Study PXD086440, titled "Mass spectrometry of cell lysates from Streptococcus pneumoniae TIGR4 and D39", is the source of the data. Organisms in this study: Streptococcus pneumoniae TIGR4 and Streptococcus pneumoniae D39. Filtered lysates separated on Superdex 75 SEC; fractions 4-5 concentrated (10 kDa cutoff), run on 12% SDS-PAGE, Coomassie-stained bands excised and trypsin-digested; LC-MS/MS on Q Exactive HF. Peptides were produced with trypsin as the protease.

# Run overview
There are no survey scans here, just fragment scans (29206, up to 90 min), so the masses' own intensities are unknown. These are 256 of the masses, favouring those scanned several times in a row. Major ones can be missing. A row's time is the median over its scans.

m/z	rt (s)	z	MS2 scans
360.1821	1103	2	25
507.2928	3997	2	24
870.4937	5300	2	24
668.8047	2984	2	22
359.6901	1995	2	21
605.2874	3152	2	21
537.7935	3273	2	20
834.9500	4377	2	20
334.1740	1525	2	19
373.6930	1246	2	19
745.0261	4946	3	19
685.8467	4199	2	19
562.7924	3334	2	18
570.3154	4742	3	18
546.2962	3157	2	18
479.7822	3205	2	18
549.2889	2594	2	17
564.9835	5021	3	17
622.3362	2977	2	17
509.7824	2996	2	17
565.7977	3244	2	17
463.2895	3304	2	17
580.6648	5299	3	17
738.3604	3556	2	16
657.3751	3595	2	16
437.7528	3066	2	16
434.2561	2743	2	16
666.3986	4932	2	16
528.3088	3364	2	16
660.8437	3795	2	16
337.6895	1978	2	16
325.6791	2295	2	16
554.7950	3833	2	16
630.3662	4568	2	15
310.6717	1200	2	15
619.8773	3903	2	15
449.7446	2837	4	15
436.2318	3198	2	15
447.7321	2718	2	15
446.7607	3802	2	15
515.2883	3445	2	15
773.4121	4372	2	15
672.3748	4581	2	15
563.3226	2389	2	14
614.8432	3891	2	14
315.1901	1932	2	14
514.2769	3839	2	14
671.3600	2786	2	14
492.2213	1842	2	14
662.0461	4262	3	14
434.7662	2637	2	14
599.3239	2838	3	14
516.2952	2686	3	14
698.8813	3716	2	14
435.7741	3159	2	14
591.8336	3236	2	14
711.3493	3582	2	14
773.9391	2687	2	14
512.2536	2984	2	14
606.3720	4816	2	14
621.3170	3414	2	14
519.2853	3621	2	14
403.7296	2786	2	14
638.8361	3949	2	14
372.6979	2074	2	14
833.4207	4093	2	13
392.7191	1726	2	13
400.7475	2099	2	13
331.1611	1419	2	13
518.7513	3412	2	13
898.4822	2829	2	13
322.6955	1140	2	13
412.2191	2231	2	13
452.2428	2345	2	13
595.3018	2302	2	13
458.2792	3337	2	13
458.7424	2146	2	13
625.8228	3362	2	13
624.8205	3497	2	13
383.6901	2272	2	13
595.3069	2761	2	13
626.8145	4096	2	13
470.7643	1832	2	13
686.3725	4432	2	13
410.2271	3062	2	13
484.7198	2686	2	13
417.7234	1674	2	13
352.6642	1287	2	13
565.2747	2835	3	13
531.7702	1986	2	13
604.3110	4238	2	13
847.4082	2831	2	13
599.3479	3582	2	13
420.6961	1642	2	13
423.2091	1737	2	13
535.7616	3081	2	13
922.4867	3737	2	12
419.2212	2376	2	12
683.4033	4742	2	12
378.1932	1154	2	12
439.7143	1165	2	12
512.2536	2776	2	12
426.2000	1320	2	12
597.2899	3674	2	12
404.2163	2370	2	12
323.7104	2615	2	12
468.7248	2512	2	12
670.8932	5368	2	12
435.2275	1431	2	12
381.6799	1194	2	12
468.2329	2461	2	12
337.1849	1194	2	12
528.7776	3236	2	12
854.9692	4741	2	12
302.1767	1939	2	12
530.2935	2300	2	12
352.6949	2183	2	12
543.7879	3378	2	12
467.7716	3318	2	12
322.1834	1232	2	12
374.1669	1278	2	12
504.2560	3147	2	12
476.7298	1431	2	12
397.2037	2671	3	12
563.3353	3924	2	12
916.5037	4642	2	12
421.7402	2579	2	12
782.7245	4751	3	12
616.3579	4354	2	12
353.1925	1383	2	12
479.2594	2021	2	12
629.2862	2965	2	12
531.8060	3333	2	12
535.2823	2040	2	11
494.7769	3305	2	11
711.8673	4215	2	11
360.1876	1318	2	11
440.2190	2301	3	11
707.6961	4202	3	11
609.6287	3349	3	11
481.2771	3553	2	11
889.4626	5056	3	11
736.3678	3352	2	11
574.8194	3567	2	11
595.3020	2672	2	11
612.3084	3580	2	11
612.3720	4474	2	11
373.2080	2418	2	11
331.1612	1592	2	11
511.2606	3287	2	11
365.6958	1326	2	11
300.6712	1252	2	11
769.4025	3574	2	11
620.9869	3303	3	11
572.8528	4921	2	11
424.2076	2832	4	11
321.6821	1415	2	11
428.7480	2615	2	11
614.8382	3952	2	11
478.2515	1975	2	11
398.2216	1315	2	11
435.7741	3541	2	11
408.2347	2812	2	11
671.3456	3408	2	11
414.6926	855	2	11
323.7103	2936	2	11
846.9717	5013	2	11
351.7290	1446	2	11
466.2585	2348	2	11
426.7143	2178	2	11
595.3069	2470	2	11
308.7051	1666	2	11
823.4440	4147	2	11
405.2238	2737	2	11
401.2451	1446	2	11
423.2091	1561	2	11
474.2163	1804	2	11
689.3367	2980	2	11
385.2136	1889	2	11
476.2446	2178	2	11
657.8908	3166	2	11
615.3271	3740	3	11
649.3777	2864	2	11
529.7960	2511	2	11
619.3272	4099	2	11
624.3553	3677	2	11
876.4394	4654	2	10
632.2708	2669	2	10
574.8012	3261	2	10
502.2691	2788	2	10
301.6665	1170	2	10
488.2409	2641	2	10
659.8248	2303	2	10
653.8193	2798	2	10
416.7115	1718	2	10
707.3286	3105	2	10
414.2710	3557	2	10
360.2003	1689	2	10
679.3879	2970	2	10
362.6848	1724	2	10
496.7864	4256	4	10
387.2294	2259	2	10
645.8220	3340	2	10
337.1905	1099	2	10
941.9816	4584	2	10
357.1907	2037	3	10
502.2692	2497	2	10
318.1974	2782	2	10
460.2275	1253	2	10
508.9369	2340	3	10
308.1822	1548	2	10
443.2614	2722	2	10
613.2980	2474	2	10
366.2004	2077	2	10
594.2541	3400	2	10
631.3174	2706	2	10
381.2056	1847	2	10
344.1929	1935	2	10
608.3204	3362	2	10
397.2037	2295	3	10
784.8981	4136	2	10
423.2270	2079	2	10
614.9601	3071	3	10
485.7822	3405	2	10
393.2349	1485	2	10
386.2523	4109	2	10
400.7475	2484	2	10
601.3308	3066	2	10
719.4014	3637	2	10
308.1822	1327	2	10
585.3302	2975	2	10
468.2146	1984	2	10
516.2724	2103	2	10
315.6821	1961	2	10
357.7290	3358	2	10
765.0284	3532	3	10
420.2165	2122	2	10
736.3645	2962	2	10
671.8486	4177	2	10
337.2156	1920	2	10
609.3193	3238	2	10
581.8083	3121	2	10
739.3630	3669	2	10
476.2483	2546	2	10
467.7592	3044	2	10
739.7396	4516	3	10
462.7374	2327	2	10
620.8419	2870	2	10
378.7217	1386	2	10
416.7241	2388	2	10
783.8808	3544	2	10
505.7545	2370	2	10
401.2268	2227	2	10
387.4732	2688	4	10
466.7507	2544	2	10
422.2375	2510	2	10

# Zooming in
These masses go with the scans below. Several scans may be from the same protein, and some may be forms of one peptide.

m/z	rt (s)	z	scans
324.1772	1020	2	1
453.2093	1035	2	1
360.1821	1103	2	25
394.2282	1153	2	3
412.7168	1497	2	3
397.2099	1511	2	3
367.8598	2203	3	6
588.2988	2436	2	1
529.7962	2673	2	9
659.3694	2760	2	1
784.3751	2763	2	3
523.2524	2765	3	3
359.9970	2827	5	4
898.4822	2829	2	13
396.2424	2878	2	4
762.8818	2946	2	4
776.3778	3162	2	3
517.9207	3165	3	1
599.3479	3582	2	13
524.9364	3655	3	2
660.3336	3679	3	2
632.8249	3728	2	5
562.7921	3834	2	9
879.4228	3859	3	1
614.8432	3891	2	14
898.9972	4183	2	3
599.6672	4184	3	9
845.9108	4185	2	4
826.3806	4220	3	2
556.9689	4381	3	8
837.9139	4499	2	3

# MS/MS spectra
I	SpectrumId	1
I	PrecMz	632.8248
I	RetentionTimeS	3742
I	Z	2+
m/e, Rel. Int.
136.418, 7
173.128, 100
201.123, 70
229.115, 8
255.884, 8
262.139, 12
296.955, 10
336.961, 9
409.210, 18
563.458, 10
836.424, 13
Peaks accounted for: a2+ (173.128); b2+ (201.123); y2+ (262.139); y3+ (409.210); y7+ (836.424)
What it could be:
1) TVVEAQDIFDK, 0.90
Source protein: Formate acetyltransferase (pflB, A0A0H2ZQE4)

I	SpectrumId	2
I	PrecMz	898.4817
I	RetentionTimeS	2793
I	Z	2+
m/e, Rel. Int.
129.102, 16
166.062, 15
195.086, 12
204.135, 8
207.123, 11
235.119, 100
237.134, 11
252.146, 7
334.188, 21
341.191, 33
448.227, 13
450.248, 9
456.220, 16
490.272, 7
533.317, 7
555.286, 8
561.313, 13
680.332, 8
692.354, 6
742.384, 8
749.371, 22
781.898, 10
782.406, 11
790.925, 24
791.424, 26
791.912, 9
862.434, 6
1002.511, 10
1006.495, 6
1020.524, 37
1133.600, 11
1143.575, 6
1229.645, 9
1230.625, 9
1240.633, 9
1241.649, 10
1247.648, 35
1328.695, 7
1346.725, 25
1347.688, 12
Peaks accounted for: y1-H2O+ (129.102); internal-GH (195.086); y2+ (204.135); internal-PH-CO (207.123); internal-PH (235.119); internal-HV (237.134); internal-PHV (334.188); y3+ (341.191); b4+ (450.248); y4+ (456.220); y5+ (555.286); internal-PHVNI (561.313); y6+ (692.354); y14++ (742.384); y7+ (749.371); y15-H2O++ (781.898); y15-NH3++ (782.406); y15++ (790.925); y15++ isotope (791.424); y10-H2O+ (1002.511); y10+ (1020.524); y11+ (1133.600); y12-H2O+ (1229.645); y12-NH3+ (1230.625); y12+ (1247.648); y13-H2O+ (1328.695); y13+ (1346.725)
What it could be:
1) SKPHVNIGTIGHVDHGK, 0.99
Source protein: Elongation factor Tu (tuf, Q04N79)

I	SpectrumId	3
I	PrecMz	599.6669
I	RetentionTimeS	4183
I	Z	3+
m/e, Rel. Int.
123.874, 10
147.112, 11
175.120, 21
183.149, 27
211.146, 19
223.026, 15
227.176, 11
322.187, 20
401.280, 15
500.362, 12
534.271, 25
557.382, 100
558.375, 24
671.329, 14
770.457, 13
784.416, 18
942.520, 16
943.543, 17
Peaks accounted for: y1+ (175.120); internal-LL (227.176); y3+ (401.280); y4+ (500.362); y5+ (557.382); b6+ (671.329); b7+ (784.416); y9+ (942.520)
What it could be:
1) KQLDEGLAGDNVGVLLR, 0.90
Source protein: Elongation factor Tu (tuf, Q04N79)

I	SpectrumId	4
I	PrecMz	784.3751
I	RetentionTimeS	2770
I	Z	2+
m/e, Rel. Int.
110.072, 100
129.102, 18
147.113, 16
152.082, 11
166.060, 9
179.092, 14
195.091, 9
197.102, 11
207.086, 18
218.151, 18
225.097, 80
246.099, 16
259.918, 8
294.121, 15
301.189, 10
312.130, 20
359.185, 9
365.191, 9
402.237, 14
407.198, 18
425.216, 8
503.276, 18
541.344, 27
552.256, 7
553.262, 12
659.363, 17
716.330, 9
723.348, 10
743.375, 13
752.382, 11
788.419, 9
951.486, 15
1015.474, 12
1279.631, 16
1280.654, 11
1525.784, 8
Peaks accounted for: immonium H (110.072); y1-H2O+ (129.102); y1+ (147.113); a2+ (197.102); b2-H2O+ (207.086); y2+ (218.151); b2+ (225.097); b3-H2O+ (294.121); y3-CH4SO+ (301.189); b3+ (312.130); y3+ (365.191); y4-CH4SO+ (402.237); b4-H2O+ (407.198); b4+ (425.216); b6+ (716.330); y8-CH4SO+ (788.419); y9+ (1015.474)
What it could be:
1) HSSIQYEGVTTM(ox)AK, 0.99
Source protein: Formate acetyltransferase (pflB, A0A0H2ZQE4)

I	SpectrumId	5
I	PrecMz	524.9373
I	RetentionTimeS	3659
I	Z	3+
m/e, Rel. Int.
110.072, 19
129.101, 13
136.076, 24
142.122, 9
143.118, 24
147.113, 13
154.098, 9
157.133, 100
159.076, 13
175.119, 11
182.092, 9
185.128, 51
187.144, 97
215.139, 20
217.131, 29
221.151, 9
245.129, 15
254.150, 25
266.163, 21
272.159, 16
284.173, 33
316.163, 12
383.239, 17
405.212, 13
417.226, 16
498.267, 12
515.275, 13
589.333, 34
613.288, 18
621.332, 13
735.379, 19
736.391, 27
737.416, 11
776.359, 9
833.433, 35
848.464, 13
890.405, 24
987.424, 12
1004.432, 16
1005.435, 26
Peaks accounted for: immonium H (110.072); y1-H2O+ (129.101); immonium Y (136.076); y1+ (147.113); a2+ (157.133); b2+ (185.128); internal-LTG-H2O (254.150); y2-H2O+ (266.163); internal-LTG (272.159); y2+ (284.173); y3+ (383.239); y4+ (498.267); y5+ (613.288); y6+ (776.359); y8+ (890.405); y9-NH3+ (987.424); y9+ (1004.432)
What it could be:
1) ALLTGLNGGYDDVHK, 0.99
Source protein: Formate acetyltransferase (pflB, A0A0H2ZQE4)

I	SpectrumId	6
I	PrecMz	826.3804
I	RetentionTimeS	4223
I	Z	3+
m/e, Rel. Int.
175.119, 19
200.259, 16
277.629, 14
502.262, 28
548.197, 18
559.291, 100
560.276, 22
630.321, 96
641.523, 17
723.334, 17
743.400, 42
Peaks accounted for: y1+ (175.119); y4+ (502.262); internal-PYDGD (548.197); y5+ (559.291); b5+ (560.276); y6+ (630.321); b6+ (723.334); y7+ (743.400)
What it could be:
1) FVQANYTPYDGDESFLAGPTER, 0.90
Source protein: Formate acetyltransferase (pflB, A0A0H2ZQE4)

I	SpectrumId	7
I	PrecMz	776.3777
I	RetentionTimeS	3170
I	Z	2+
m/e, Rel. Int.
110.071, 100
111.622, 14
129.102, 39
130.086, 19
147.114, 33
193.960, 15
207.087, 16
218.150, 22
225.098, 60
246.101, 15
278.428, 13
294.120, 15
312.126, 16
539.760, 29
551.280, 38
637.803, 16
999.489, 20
Relative to scan 4, this peptide measures about 15.99 Da lighter. Recurring here: scan 4's b2+, b3+, y1+ and y2+. Moved by the same mass: that scan's y9+ to 999.489.
Peaks accounted for: immonium H (110.071); y1-H2O+ (129.102); y1-NH3+ (130.086); y1+ (147.114); b2-H2O+ (207.087); y2+ (218.150); b2+ (225.098); b3-H2O+ (294.120); b3+ (312.126); y5+ (551.280); y9+ (999.489)
What it could be:
1) HSSIQYEGVTTMAK, 0.90
Source protein: Formate acetyltransferase (pflB, A0A0H2ZQE4)

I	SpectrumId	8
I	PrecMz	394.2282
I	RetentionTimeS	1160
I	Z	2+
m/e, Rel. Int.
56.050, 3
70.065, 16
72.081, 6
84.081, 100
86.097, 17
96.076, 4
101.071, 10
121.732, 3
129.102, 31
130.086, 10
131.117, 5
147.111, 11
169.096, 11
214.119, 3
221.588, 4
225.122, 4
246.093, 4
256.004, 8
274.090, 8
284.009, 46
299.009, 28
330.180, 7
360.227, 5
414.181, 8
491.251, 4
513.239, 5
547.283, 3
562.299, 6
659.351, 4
Peaks accounted for: immonium P (70.065); immonium V (72.081); immonium K-NH3 (84.081); y1-H2O+ (129.102); y1-NH3+ (130.086); y1+ (147.111); y6++ (330.180); y5+ (562.299); y6+ (659.351)
What it could be:
1) KPAMNVK, 0.99
Source protein: Formate acetyltransferase (pflB, A0A0H2ZQE4)

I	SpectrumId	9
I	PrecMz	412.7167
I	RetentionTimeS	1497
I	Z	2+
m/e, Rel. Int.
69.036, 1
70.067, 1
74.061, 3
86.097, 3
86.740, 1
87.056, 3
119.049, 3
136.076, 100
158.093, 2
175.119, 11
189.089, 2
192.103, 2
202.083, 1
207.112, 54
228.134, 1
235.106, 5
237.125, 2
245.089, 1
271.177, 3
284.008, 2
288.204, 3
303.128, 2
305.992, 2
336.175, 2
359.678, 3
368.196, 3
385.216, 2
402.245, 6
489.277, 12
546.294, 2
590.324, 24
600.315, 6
Peaks accounted for: immonium T (74.061); immonium L/I (86.097); immonium N (87.056); immonium Y (136.076); y1-NH3+ (158.093); y1+ (175.119); internal-SN (202.083); a2+ (207.112); internal-NI (228.134); b2+ (235.106); y2-NH3+ (271.177); y2+ (288.204); internal-TSN (303.128); y6-H2O++ (368.196); y3-NH3+ (385.216); y3+ (402.245); y4+ (489.277); y5+ (590.324)
What it could be:
1) AYTSNIR, 0.99
Source protein: Formate acetyltransferase (pflB, A0A0H2ZQE4)

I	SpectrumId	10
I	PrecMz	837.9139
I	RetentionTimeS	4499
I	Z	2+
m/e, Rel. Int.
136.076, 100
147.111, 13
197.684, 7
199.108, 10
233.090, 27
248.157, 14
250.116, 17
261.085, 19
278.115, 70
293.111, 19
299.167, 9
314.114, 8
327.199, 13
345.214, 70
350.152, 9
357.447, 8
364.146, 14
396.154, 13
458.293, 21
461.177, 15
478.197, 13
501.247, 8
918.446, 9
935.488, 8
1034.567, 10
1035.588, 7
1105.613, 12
Peaks accounted for: immonium Y (136.076); y1+ (147.111); internal-PT (199.108); y2+ (248.157); a2+ (250.116); b2-NH3+ (261.085); b2+ (278.115); internal-YE (293.111); y3-H2O+ (327.199); y3+ (345.214); internal-MAF (350.152); internal-YEA (364.146); y4+ (458.293); y8+ (935.488); y9+ (1034.567); y10+ (1105.613)
What it could be:
1) YNYEAVQMAFLPTK, 0.99
Source protein: Formate acetyltransferase (pflB, A0A0H2ZQE4)

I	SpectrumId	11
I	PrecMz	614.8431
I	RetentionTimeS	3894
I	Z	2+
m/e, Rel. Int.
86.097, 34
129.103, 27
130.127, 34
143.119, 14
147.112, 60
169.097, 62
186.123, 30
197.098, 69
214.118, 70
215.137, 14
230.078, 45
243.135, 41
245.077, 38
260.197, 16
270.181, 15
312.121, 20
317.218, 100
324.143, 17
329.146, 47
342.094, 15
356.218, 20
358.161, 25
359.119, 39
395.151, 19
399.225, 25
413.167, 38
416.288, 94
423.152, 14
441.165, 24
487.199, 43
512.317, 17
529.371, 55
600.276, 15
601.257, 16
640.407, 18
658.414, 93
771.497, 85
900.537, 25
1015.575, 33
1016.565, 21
Peaks accounted for: immonium L/I (86.097); y1-H2O+ (129.103); y1+ (147.112); a2+ (186.123); b2+ (214.118); internal-EI-CO (215.137); internal-ND (230.078); internal-EI (243.135); internal-DE (245.077); y2+ (260.197); internal-IVG (270.181); b3-NH3+ (312.121); y3+ (317.218); b3+ (329.146); internal-IEI (356.218); internal-DEI (358.161); internal-NDE (359.119); internal-EIVG (399.225); y4+ (416.288); b4-NH3+ (441.165); y5+ (529.371); y6-H2O+ (640.407); y6+ (658.414); y7+ (771.497); y8+ (900.537); y9+ (1015.575)
What it could be:
1) VNDEIEIVGIK, 0.99
Source protein: Elongation factor Tu (tuf, Q04N79)

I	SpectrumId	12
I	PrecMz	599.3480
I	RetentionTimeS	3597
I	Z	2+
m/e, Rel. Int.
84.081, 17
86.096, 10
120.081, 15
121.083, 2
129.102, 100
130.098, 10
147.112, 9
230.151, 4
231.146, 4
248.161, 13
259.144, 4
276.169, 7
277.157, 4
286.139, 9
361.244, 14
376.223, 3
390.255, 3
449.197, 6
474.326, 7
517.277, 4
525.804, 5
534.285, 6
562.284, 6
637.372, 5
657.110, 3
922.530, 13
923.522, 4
Peaks accounted for: immonium K-NH3 (84.081); immonium L/I (86.096); immonium F (120.081); immonium F isotope (121.083); y1-H2O+ (129.102); y1+ (147.112); y2-H2O+ (230.151); y2+ (248.161); b2-NH3+ (259.144); b2+ (276.169); internal-GEV (286.139); y3+ (361.244); internal-VYI (376.223); y4+ (474.326); y9++ (525.804); y8+ (922.530)
What it could be:
1) FKGEVYILTK, 0.99
Source protein: Elongation factor Tu (tuf, Q04N79)

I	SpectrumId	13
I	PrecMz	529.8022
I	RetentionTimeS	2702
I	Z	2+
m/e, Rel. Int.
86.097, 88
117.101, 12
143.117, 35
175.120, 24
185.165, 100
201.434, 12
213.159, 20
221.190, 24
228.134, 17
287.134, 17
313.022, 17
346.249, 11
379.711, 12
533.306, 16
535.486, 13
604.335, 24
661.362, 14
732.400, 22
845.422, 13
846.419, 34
Peaks accounted for: immonium L/I (86.097); y1+ (175.120); a2+ (185.165); b2+ (213.159); internal-IN (228.134); y5+ (533.306); y6+ (604.335); y8+ (732.400)
What it could be:
1) VINGAATSLGR, 0.99
Source protein: Formate acetyltransferase (pflB, A0A0H2ZQE4)

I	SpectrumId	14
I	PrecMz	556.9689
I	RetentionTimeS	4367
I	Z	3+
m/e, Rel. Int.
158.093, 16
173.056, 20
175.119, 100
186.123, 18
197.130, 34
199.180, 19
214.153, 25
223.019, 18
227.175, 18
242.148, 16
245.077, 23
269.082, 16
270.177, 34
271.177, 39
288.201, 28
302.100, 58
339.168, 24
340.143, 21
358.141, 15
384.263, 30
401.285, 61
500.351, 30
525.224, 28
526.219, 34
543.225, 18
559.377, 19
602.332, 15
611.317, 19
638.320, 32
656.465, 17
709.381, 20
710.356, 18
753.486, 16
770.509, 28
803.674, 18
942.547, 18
Against scan 3, the neutral mass is about 128.09 Da lighter. Recurring here: scan 3's y1+, y3+ and y4+.
Peaks accounted for: y1-NH3+ (158.093); internal-GD (173.056); y1+ (175.119); internal-LL-CO (199.180); a2+ (214.153); internal-LL (227.175); b2+ (242.148); internal-DE (245.077); y2-NH3+ (271.177); y2+ (288.201); b3-H2O+ (339.168); b3-NH3+ (340.143); y3-NH3+ (384.263); y3+ (401.285); y4+ (500.351); b5-H2O+ (525.224); b5-NH3+ (526.219); b6-H2O+ (638.320); y9+ (942.547)
What it could be:
1) QLDEGLAGDNVGVLLR, 0.90
Source protein: Elongation factor Tu (tuf, Q04N79)

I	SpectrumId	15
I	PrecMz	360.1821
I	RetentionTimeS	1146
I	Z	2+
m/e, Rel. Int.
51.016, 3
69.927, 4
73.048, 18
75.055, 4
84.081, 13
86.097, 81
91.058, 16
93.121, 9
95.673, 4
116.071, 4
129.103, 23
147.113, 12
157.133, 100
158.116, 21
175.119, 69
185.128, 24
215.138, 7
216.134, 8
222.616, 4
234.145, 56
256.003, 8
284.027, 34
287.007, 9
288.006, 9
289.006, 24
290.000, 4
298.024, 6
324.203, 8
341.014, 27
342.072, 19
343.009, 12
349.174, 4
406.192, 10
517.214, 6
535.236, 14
Peaks accounted for: immonium K-NH3 (84.081); immonium L/I (86.097); y1-H2O+ (129.103); y1+ (147.113); a2+ (157.133); b2+ (185.128); y2-H2O+ (216.134); y2+ (234.145); y3+ (349.174); y4+ (406.192); y5+ (535.236)
What it could be:
1) ALEGDSK, 0.50
2) AIEGDSK, 0.50
Source protein: Elongation factor Tu (tuf, Q04N79)

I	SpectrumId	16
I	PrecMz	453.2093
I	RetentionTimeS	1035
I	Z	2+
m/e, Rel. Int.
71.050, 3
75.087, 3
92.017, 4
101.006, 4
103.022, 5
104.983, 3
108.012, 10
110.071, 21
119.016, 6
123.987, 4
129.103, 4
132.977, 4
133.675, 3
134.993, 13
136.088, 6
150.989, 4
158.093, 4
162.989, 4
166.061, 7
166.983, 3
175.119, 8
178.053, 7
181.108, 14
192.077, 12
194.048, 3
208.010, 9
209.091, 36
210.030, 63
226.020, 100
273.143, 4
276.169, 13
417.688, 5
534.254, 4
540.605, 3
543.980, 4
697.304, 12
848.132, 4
Peaks accounted for: immonium H (110.071); y1-NH3+ (158.093); y1+ (175.119); a2+ (181.108); y2+ (276.169); y6++ (417.688); y4+ (534.254); y5+ (697.304)
What it could be:
1) AHYEETR, 0.99
Source protein: Formate acetyltransferase (pflB, A0A0H2ZQE4)

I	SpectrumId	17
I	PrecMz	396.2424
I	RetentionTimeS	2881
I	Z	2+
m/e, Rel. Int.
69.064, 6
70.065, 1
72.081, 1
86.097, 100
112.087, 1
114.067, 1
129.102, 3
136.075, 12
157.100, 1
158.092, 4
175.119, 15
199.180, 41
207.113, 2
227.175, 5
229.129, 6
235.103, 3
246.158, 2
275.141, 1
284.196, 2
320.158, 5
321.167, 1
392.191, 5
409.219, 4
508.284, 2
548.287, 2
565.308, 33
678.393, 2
Peaks accounted for: immonium V (72.081); immonium L/I (86.097); immonium R-NH3 (112.087); immonium Y (136.075); y1-NH3+ (158.092); y1+ (175.119); a2+ (199.180); b2+ (227.175); y2-NH3+ (229.129); y2+ (246.158); b3+ (284.196); internal-GVY (320.158); y3-NH3+ (392.191); y3+ (409.219); y4+ (508.284); y5-NH3+ (548.287); y5+ (565.308); y6+ (678.393)
What it could be:
1) IIGVYAR, 0.99
Source protein: Formate acetyltransferase (pflB, A0A0H2ZQE4)

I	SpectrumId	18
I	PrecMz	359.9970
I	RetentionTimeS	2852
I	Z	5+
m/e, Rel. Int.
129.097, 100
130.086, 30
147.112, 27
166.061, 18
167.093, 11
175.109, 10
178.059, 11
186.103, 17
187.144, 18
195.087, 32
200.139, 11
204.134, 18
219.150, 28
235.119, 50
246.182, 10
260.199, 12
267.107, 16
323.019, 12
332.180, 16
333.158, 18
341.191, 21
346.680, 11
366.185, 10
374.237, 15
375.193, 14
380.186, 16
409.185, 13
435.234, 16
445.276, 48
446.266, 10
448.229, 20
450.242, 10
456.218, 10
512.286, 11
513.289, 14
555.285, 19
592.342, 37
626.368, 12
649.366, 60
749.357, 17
The same neutral mass as scan 2, in a different charge state. The peaks in common include that scan's b4+, y2+, y3+, y4+, y5+ and y7+.
Peaks accounted for: y1-NH3+ (130.086); y1+ (147.112); y2+ (204.134); b6++ (332.180); y3+ (341.191); y6++ (346.680); y7-H2O++ (366.185); y7++ (375.193); internal-PHVN (448.229); b4+ (450.242); y4+ (456.218); y5+ (555.285); y7+ (749.357)
What it could be:
1) SKPHVNIGTIGHVDHGK, 0.99
Source protein: Elongation factor Tu (tuf, Q04N79)

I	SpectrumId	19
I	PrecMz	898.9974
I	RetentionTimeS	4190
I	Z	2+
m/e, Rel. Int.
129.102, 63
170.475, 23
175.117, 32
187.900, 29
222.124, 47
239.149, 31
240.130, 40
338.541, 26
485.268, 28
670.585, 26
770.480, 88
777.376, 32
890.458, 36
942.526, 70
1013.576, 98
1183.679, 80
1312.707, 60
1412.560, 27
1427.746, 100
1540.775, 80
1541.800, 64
Peaks accounted for: y1+ (175.117); b2-H2O+ (239.149); b2-NH3+ (240.130); b4+ (485.268); y7+ (770.480); y9+ (942.526); y10+ (1013.576); y12+ (1183.679); y13+ (1312.707); y14+ (1427.746)
What it could be:
1) KQLDEGLAGDNVGVLLR, 0.90
Source protein: Elongation factor Tu (tuf, Q04N79)

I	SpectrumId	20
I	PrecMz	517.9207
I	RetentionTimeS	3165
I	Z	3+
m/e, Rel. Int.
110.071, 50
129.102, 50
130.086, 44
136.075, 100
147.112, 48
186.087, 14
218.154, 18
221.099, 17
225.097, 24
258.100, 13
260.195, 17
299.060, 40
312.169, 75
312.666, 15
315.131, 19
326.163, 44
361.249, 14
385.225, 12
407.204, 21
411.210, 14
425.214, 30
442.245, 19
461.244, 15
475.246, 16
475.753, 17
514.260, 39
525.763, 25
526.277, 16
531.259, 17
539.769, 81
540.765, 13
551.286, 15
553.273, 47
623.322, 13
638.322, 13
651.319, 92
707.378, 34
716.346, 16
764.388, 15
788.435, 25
The same neutral mass as scan 7, in a different charge state and at about the same time. Shared peaks include that scan's b2+, y1+, y2+ and y5+.
Peaks accounted for: immonium H (110.071); y1-H2O+ (129.102); y1-NH3+ (130.086); immonium Y (136.075); y1+ (147.112); y2+ (218.154); b2+ (225.097); b4-H2O+ (407.204); b4+ (425.214); y5+ (551.286); b5+ (553.273); y7+ (707.378); b6+ (716.346)
What it could be:
1) HSSIQYEGVTTMAK, 0.99
Source protein: Formate acetyltransferase (pflB, A0A0H2ZQE4)

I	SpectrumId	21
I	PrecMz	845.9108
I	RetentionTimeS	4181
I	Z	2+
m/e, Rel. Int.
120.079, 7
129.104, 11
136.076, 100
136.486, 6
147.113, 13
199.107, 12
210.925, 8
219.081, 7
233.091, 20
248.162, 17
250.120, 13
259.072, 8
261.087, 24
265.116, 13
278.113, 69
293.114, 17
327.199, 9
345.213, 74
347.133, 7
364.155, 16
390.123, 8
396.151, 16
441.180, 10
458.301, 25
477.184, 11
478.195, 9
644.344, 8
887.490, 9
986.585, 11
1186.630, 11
Against scan 10, the neutral mass is about 15.99 Da heavier. Shared peaks include that scan's b2+, y1+, y2+, y3+ and y4+.
Peaks accounted for: immonium F (120.079); y1-H2O+ (129.104); immonium Y (136.076); y1+ (147.113); internal-PT (199.107); internal-M(ox)A (219.081); y2+ (248.162); a2+ (250.120); b2-NH3+ (261.087); b2+ (278.113); internal-YE (293.114); y3-H2O+ (327.199); y3+ (345.213); internal-YEA (364.155); b3+ (441.180); y4+ (458.301); internal-NYEA (478.195)
What it could be:
1) YNYEAVQM(ox)AFLPTK, 0.90
Source protein: Formate acetyltransferase (pflB, A0A0H2ZQE4)

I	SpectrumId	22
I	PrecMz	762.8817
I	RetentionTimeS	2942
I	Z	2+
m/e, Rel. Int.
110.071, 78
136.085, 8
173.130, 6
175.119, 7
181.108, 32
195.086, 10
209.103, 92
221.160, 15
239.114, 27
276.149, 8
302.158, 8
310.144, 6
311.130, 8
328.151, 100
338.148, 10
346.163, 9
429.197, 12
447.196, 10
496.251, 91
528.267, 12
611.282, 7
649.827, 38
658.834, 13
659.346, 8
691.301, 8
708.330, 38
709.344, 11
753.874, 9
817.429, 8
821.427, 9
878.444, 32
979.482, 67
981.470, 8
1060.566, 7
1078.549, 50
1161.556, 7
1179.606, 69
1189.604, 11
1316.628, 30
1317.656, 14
Peaks accounted for: immonium H (110.071); y1+ (175.119); a2+ (181.108); b2+ (209.103); internal-HT (239.114); b3-H2O+ (328.151); b3+ (346.163); b4-H2O+ (429.197); y4+ (496.251); b5-H2O+ (528.267); y5+ (611.282); y12-H2O++ (649.827); y12++ (658.834); y6-NH3+ (691.301); y6+ (708.330); prec-H2O++ (753.874); b8+ (817.429); y7+ (821.427); y8+ (878.444); y9+ (979.482); y10+ (1078.549); y11+ (1179.606)
What it could be:
1) HAHTVTGLPDAYSR, 0.99
Source protein: Formate acetyltransferase (pflB, A0A0H2ZQE4)

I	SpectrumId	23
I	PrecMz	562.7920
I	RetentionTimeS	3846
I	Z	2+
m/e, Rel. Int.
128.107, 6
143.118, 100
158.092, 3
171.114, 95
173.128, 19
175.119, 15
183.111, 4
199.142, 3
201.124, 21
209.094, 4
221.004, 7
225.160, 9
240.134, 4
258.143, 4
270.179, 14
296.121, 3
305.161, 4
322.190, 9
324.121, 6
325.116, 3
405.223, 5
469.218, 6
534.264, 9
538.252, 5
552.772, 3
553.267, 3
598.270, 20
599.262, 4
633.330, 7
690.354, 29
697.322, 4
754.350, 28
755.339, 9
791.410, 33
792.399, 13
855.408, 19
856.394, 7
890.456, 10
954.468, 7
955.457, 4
Peaks accounted for: a2+ (143.118); y1-NH3+ (158.092); b2+ (171.114); internal-VT-CO (173.128); y1+ (175.119); internal-VT-H2O (183.111); internal-VV (199.142); internal-VT (201.124); internal-VTG-H2O (240.134); internal-VTG (258.143); b3+ (270.179); y2-NH3+ (305.161); y2+ (322.190); y3-CH4SO+ (405.223); y3+ (469.218); y4-CH4SO+ (534.264); y4+ (598.270); y5-CH4SO+ (633.330); y6-CH4SO+ (690.354); y5+ (697.322); y6+ (754.350); y7+ (855.408); y8+ (954.468)
What it could be:
1) AVVTGVEM(ox)FR, 0.99
Source protein: Elongation factor Tu (tuf, Q04N79)

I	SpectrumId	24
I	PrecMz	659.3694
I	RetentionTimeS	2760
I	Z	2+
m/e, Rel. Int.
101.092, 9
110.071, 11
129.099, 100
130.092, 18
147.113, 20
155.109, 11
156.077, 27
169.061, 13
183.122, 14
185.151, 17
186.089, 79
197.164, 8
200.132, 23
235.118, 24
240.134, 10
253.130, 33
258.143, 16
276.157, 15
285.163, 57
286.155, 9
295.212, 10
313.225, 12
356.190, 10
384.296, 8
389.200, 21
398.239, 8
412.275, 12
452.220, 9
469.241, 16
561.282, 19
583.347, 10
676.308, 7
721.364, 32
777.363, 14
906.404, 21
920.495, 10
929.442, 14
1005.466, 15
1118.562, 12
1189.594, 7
Peaks accounted for: immonium H (110.071); y1+ (156.077); b2-NH3+ (169.061); b2+ (186.089); y2-H2O+ (235.118); internal-GSI-H2O (240.134); y2+ (253.130); internal-GSI (258.143); internal-IAK (313.225); b4+ (398.239); internal-PGSIN (469.241); y7+ (721.364); y9+ (920.495)
What it could be:
1) GQVIAKPGSINPH, 0.80
Source protein: Elongation factor Tu (tuf, Q04N79), if the peptide is right

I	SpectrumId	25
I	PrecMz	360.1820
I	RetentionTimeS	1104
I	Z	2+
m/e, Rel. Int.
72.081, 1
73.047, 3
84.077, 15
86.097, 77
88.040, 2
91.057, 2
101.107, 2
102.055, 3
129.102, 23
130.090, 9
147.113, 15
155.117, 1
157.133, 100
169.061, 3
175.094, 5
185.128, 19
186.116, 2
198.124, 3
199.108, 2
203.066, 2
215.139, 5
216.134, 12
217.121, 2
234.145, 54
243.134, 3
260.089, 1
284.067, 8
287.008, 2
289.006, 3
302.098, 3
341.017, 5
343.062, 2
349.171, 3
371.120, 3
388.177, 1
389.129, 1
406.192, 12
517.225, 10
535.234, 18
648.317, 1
Peaks accounted for: immonium L/I (86.097); immonium D (88.040); immonium K (101.107); immonium E (102.055); y1-H2O+ (129.102); y1+ (147.113); a2+ (157.133); b2+ (185.128); internal-DS (203.066); internal-LE-CO (215.139); y2-H2O+ (216.134); y2-NH3+ (217.121); y2+ (234.145); internal-LE (243.134); internal-GDS (260.089); internal-EGD (302.098); y3+ (349.171); y4-H2O+ (388.177); internal-EGDS (389.129); y4+ (406.192); y5-H2O+ (517.225); y5+ (535.234); y6+ (648.317)
What it could be:
1) ALEGDSK, 0.50
2) AIEGDSK, 0.50
Source protein: Elongation factor Tu (tuf, Q04N79)

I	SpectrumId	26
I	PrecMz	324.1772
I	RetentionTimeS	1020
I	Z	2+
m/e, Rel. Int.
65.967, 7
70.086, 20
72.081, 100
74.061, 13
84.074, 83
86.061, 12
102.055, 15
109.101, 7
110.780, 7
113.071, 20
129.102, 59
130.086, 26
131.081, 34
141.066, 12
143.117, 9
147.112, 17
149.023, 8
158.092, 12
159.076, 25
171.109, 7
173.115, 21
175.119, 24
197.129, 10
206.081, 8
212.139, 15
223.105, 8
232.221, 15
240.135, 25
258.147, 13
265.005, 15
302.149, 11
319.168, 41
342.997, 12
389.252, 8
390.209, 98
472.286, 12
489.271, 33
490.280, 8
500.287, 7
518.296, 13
Peaks accounted for: immonium V (72.081); immonium T (74.061); a2+ (131.081); b2-H2O+ (141.066); y1-NH3+ (158.092); b2+ (159.076); y1+ (175.119); b3-H2O+ (240.135); b3+ (258.147); y3-NH3+ (302.149); y3+ (319.168); y4+ (390.209); y5+ (489.271)
What it could be:
1) GTVASGR, 0.95
Source protein: Elongation factor Tu (tuf, Q04N79)

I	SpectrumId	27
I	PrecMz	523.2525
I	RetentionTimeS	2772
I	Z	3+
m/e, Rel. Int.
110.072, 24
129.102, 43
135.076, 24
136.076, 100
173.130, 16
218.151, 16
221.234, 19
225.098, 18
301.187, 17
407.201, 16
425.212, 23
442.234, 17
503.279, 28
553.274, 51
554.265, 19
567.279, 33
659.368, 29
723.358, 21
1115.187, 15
The same neutral mass as scan 4, at another charge and at about the same time. Shared peaks include scan 4's b2+, b4+ and y2+.
Peaks accounted for: immonium H (110.072); y1-H2O+ (129.102); immonium Y (136.076); y2+ (218.151); b2+ (225.098); y3-CH4SO+ (301.187); b4-H2O+ (407.201); b4+ (425.212); y5-CH4SO+ (503.279); b5+ (553.274); y5+ (567.279); y7-CH4SO+ (659.368); y7+ (723.358)
What it could be:
1) HSSIQYEGVTTM(ox)AK, 0.90
Source protein: Formate acetyltransferase (pflB, A0A0H2ZQE4)

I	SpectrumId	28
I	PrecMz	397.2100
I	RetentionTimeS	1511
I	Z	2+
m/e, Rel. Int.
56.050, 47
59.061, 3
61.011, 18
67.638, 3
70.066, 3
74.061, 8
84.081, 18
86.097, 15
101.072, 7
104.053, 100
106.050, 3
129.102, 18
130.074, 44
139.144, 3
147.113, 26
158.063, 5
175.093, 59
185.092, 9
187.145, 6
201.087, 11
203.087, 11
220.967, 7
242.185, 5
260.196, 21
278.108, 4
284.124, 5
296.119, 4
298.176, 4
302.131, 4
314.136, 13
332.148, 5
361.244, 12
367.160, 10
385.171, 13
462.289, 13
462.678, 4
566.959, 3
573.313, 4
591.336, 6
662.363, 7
Peaks accounted for: immonium T (74.061); immonium K-NH3 (84.081); immonium L/I (86.097); immonium M (104.053); y1-H2O+ (129.102); y1+ (147.113); a2+ (175.093); internal-AE (201.087); b2+ (203.087); y2-H2O+ (242.185); y2+ (260.196); internal-ETT-H2O (314.136); internal-ETT (332.148); y3+ (361.244); y4+ (462.289); y5-H2O+ (573.313); y5+ (591.336); y6+ (662.363)
What it could be:
1) MAETTLK, 0.99
Source protein: Formate acetyltransferase (pflB, A0A0H2ZQE4)

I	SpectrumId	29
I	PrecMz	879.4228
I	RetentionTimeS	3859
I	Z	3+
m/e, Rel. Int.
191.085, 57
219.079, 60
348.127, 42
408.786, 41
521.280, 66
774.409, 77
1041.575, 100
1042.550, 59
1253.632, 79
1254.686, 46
Peaks accounted for: a2+ (191.085); b2+ (219.079); b3+ (348.127); y9++ (521.280); y6+ (774.409); y9+ (1041.575); y11+ (1253.632)
What it could be:
1) M(ox)AETTLKENGYEPDPAVHEIFTK, 0.60
Source protein: Formate acetyltransferase (pflB, A0A0H2ZQE4), if the peptide is right

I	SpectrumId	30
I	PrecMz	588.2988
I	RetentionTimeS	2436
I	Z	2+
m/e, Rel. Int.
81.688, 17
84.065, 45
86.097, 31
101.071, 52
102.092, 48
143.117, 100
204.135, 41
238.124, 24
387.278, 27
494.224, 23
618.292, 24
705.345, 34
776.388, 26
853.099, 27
Peaks accounted for: immonium L/I (86.097); immonium Q (101.071); a2+ (143.117); y2+ (204.135); y7+ (705.345); y8+ (776.388)
What it could be:
1) GIQTASGDEIGK, 0.90
Source protein: Type I restriction-modification system, R subunit, putative (SPD_0784, A0A0H2ZP49)

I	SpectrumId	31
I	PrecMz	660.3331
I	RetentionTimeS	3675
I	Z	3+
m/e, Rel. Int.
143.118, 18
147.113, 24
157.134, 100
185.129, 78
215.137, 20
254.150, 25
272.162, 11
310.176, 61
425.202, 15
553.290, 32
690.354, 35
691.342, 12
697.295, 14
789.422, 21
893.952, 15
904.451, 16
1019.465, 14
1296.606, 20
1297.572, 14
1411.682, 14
Against scan 5, the neutral mass is about 406.19 Da heavier. Shared peaks include scan 5's b2+ and y1+. Shifted by that mass: that scan's y2+ to 690.354 (y5+ here), y3+ to 789.422 (y6+ here), y4+ to 904.451 (y7+ here), y5+ to 1019.465 (y8+ here), y8+ to 1296.606 (y11+ here).
Peaks accounted for: y1+ (147.113); a2+ (157.134); b2+ (185.129); internal-LT (215.137); internal-LTG-H2O (254.150); internal-LTG (272.162); y2+ (310.176); y3+ (425.202); y4+ (553.290); y5+ (690.354); y12-NH3++ (697.295); y6+ (789.422); y7+ (904.451); y8+ (1019.465); y11+ (1296.606)
What it could be:
1) ALLTGLNGGYDDVHKDYK, 0.99
Source protein: Formate acetyltransferase (pflB, A0A0H2ZQE4)

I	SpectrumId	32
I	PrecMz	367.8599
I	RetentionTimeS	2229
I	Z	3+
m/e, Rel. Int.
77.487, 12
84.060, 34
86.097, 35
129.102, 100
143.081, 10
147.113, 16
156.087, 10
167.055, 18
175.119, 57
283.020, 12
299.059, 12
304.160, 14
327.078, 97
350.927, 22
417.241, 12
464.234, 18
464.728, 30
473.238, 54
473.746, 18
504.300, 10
Peaks accounted for: immonium L/I (86.097); a2+ (129.102); y1+ (175.119); y2+ (304.160); y3+ (417.241); b8++ (464.234); y7-NH3++ (464.728); y7++ (473.238)
What it could be:
1) GVQRDEIER, 0.99
Source protein: Elongation factor Tu (tuf, Q04N79)

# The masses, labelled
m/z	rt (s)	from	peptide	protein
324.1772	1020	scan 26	GTVASGR	tuf
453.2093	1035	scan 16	AHYEETR	pflB
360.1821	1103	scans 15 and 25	ALEGDSK (I or L uncertain)	tuf
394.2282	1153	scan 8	KPAMNVK	pflB
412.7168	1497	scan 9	AYTSNIR	pflB
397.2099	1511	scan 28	MAETTLK	pflB
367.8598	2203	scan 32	GVQRDEIER	tuf
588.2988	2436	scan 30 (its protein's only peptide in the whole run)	GIQTASGDEIGK	Type I restriction-modification system, R subunit, putative (A0A0H2ZP49) (rests on one peptide)
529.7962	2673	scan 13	VINGAATSLGR	pflB
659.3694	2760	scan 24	GQVIAKPGSINPH (uncertain)	tuf, if the peptide is right
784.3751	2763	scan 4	HSSIQYEGVTTM(ox)AK	pflB
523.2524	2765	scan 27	HSSIQYEGVTTM(ox)AK	pflB
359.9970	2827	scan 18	SKPHVNIGTIGHVDHGK	tuf
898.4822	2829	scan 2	SKPHVNIGTIGHVDHGK	tuf
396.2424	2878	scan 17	IIGVYAR	pflB
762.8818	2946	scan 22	HAHTVTGLPDAYSR	pflB
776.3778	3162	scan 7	HSSIQYEGVTTMAK	pflB
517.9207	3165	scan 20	HSSIQYEGVTTMAK	pflB
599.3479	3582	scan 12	FKGEVYILTK	tuf
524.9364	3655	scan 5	ALLTGLNGGYDDVHK	pflB
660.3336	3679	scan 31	ALLTGLNGGYDDVHKDYK	pflB
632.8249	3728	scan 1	TVVEAQDIFDK	pflB
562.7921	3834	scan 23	AVVTGVEM(ox)FR	tuf
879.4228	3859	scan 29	M(ox)AETTLKENGYEPDPAVHEIFTK (uncertain)	pflB, if the peptide is right
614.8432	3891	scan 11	VNDEIEIVGIK	tuf
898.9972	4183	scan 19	KQLDEGLAGDNVGVLLR	tuf
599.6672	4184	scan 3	KQLDEGLAGDNVGVLLR	tuf
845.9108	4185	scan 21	YNYEAVQM(ox)AFLPTK	pflB
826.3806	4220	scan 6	FVQANYTPYDGDESFLAGPTER	pflB
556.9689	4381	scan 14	QLDEGLAGDNVGVLLR	tuf
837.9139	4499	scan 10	YNYEAVQMAFLPTK	pflB

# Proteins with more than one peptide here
- Scans 1, 4, 5, 6, 7, 8, 9, 10, 13, 16, 17, 20, 21, 22, 27, 28 and 31: 13 peptides of Formate acetyltransferase (pflB, A0A0H2ZQE4). These scans cover residues 5-15, 34-55, 68-74, 120-126, 154-160, 164-177, 180-186, 243-249, 265-275, 391-404, 443-460 and 506-519 of its 774 residues. Scan 29 may belong here too.
- Scans 2, 3, 11, 12, 14, 15, 18, 19, 23, 25, 26 and 32: 9 peptides of Elongation factor Tu (tuf, Q04N79). These scans cover residues 9-25, 181-187, 228-234, 242-252, 258-293 and 309-318 of its 398 residues. Scan 24 may belong here too.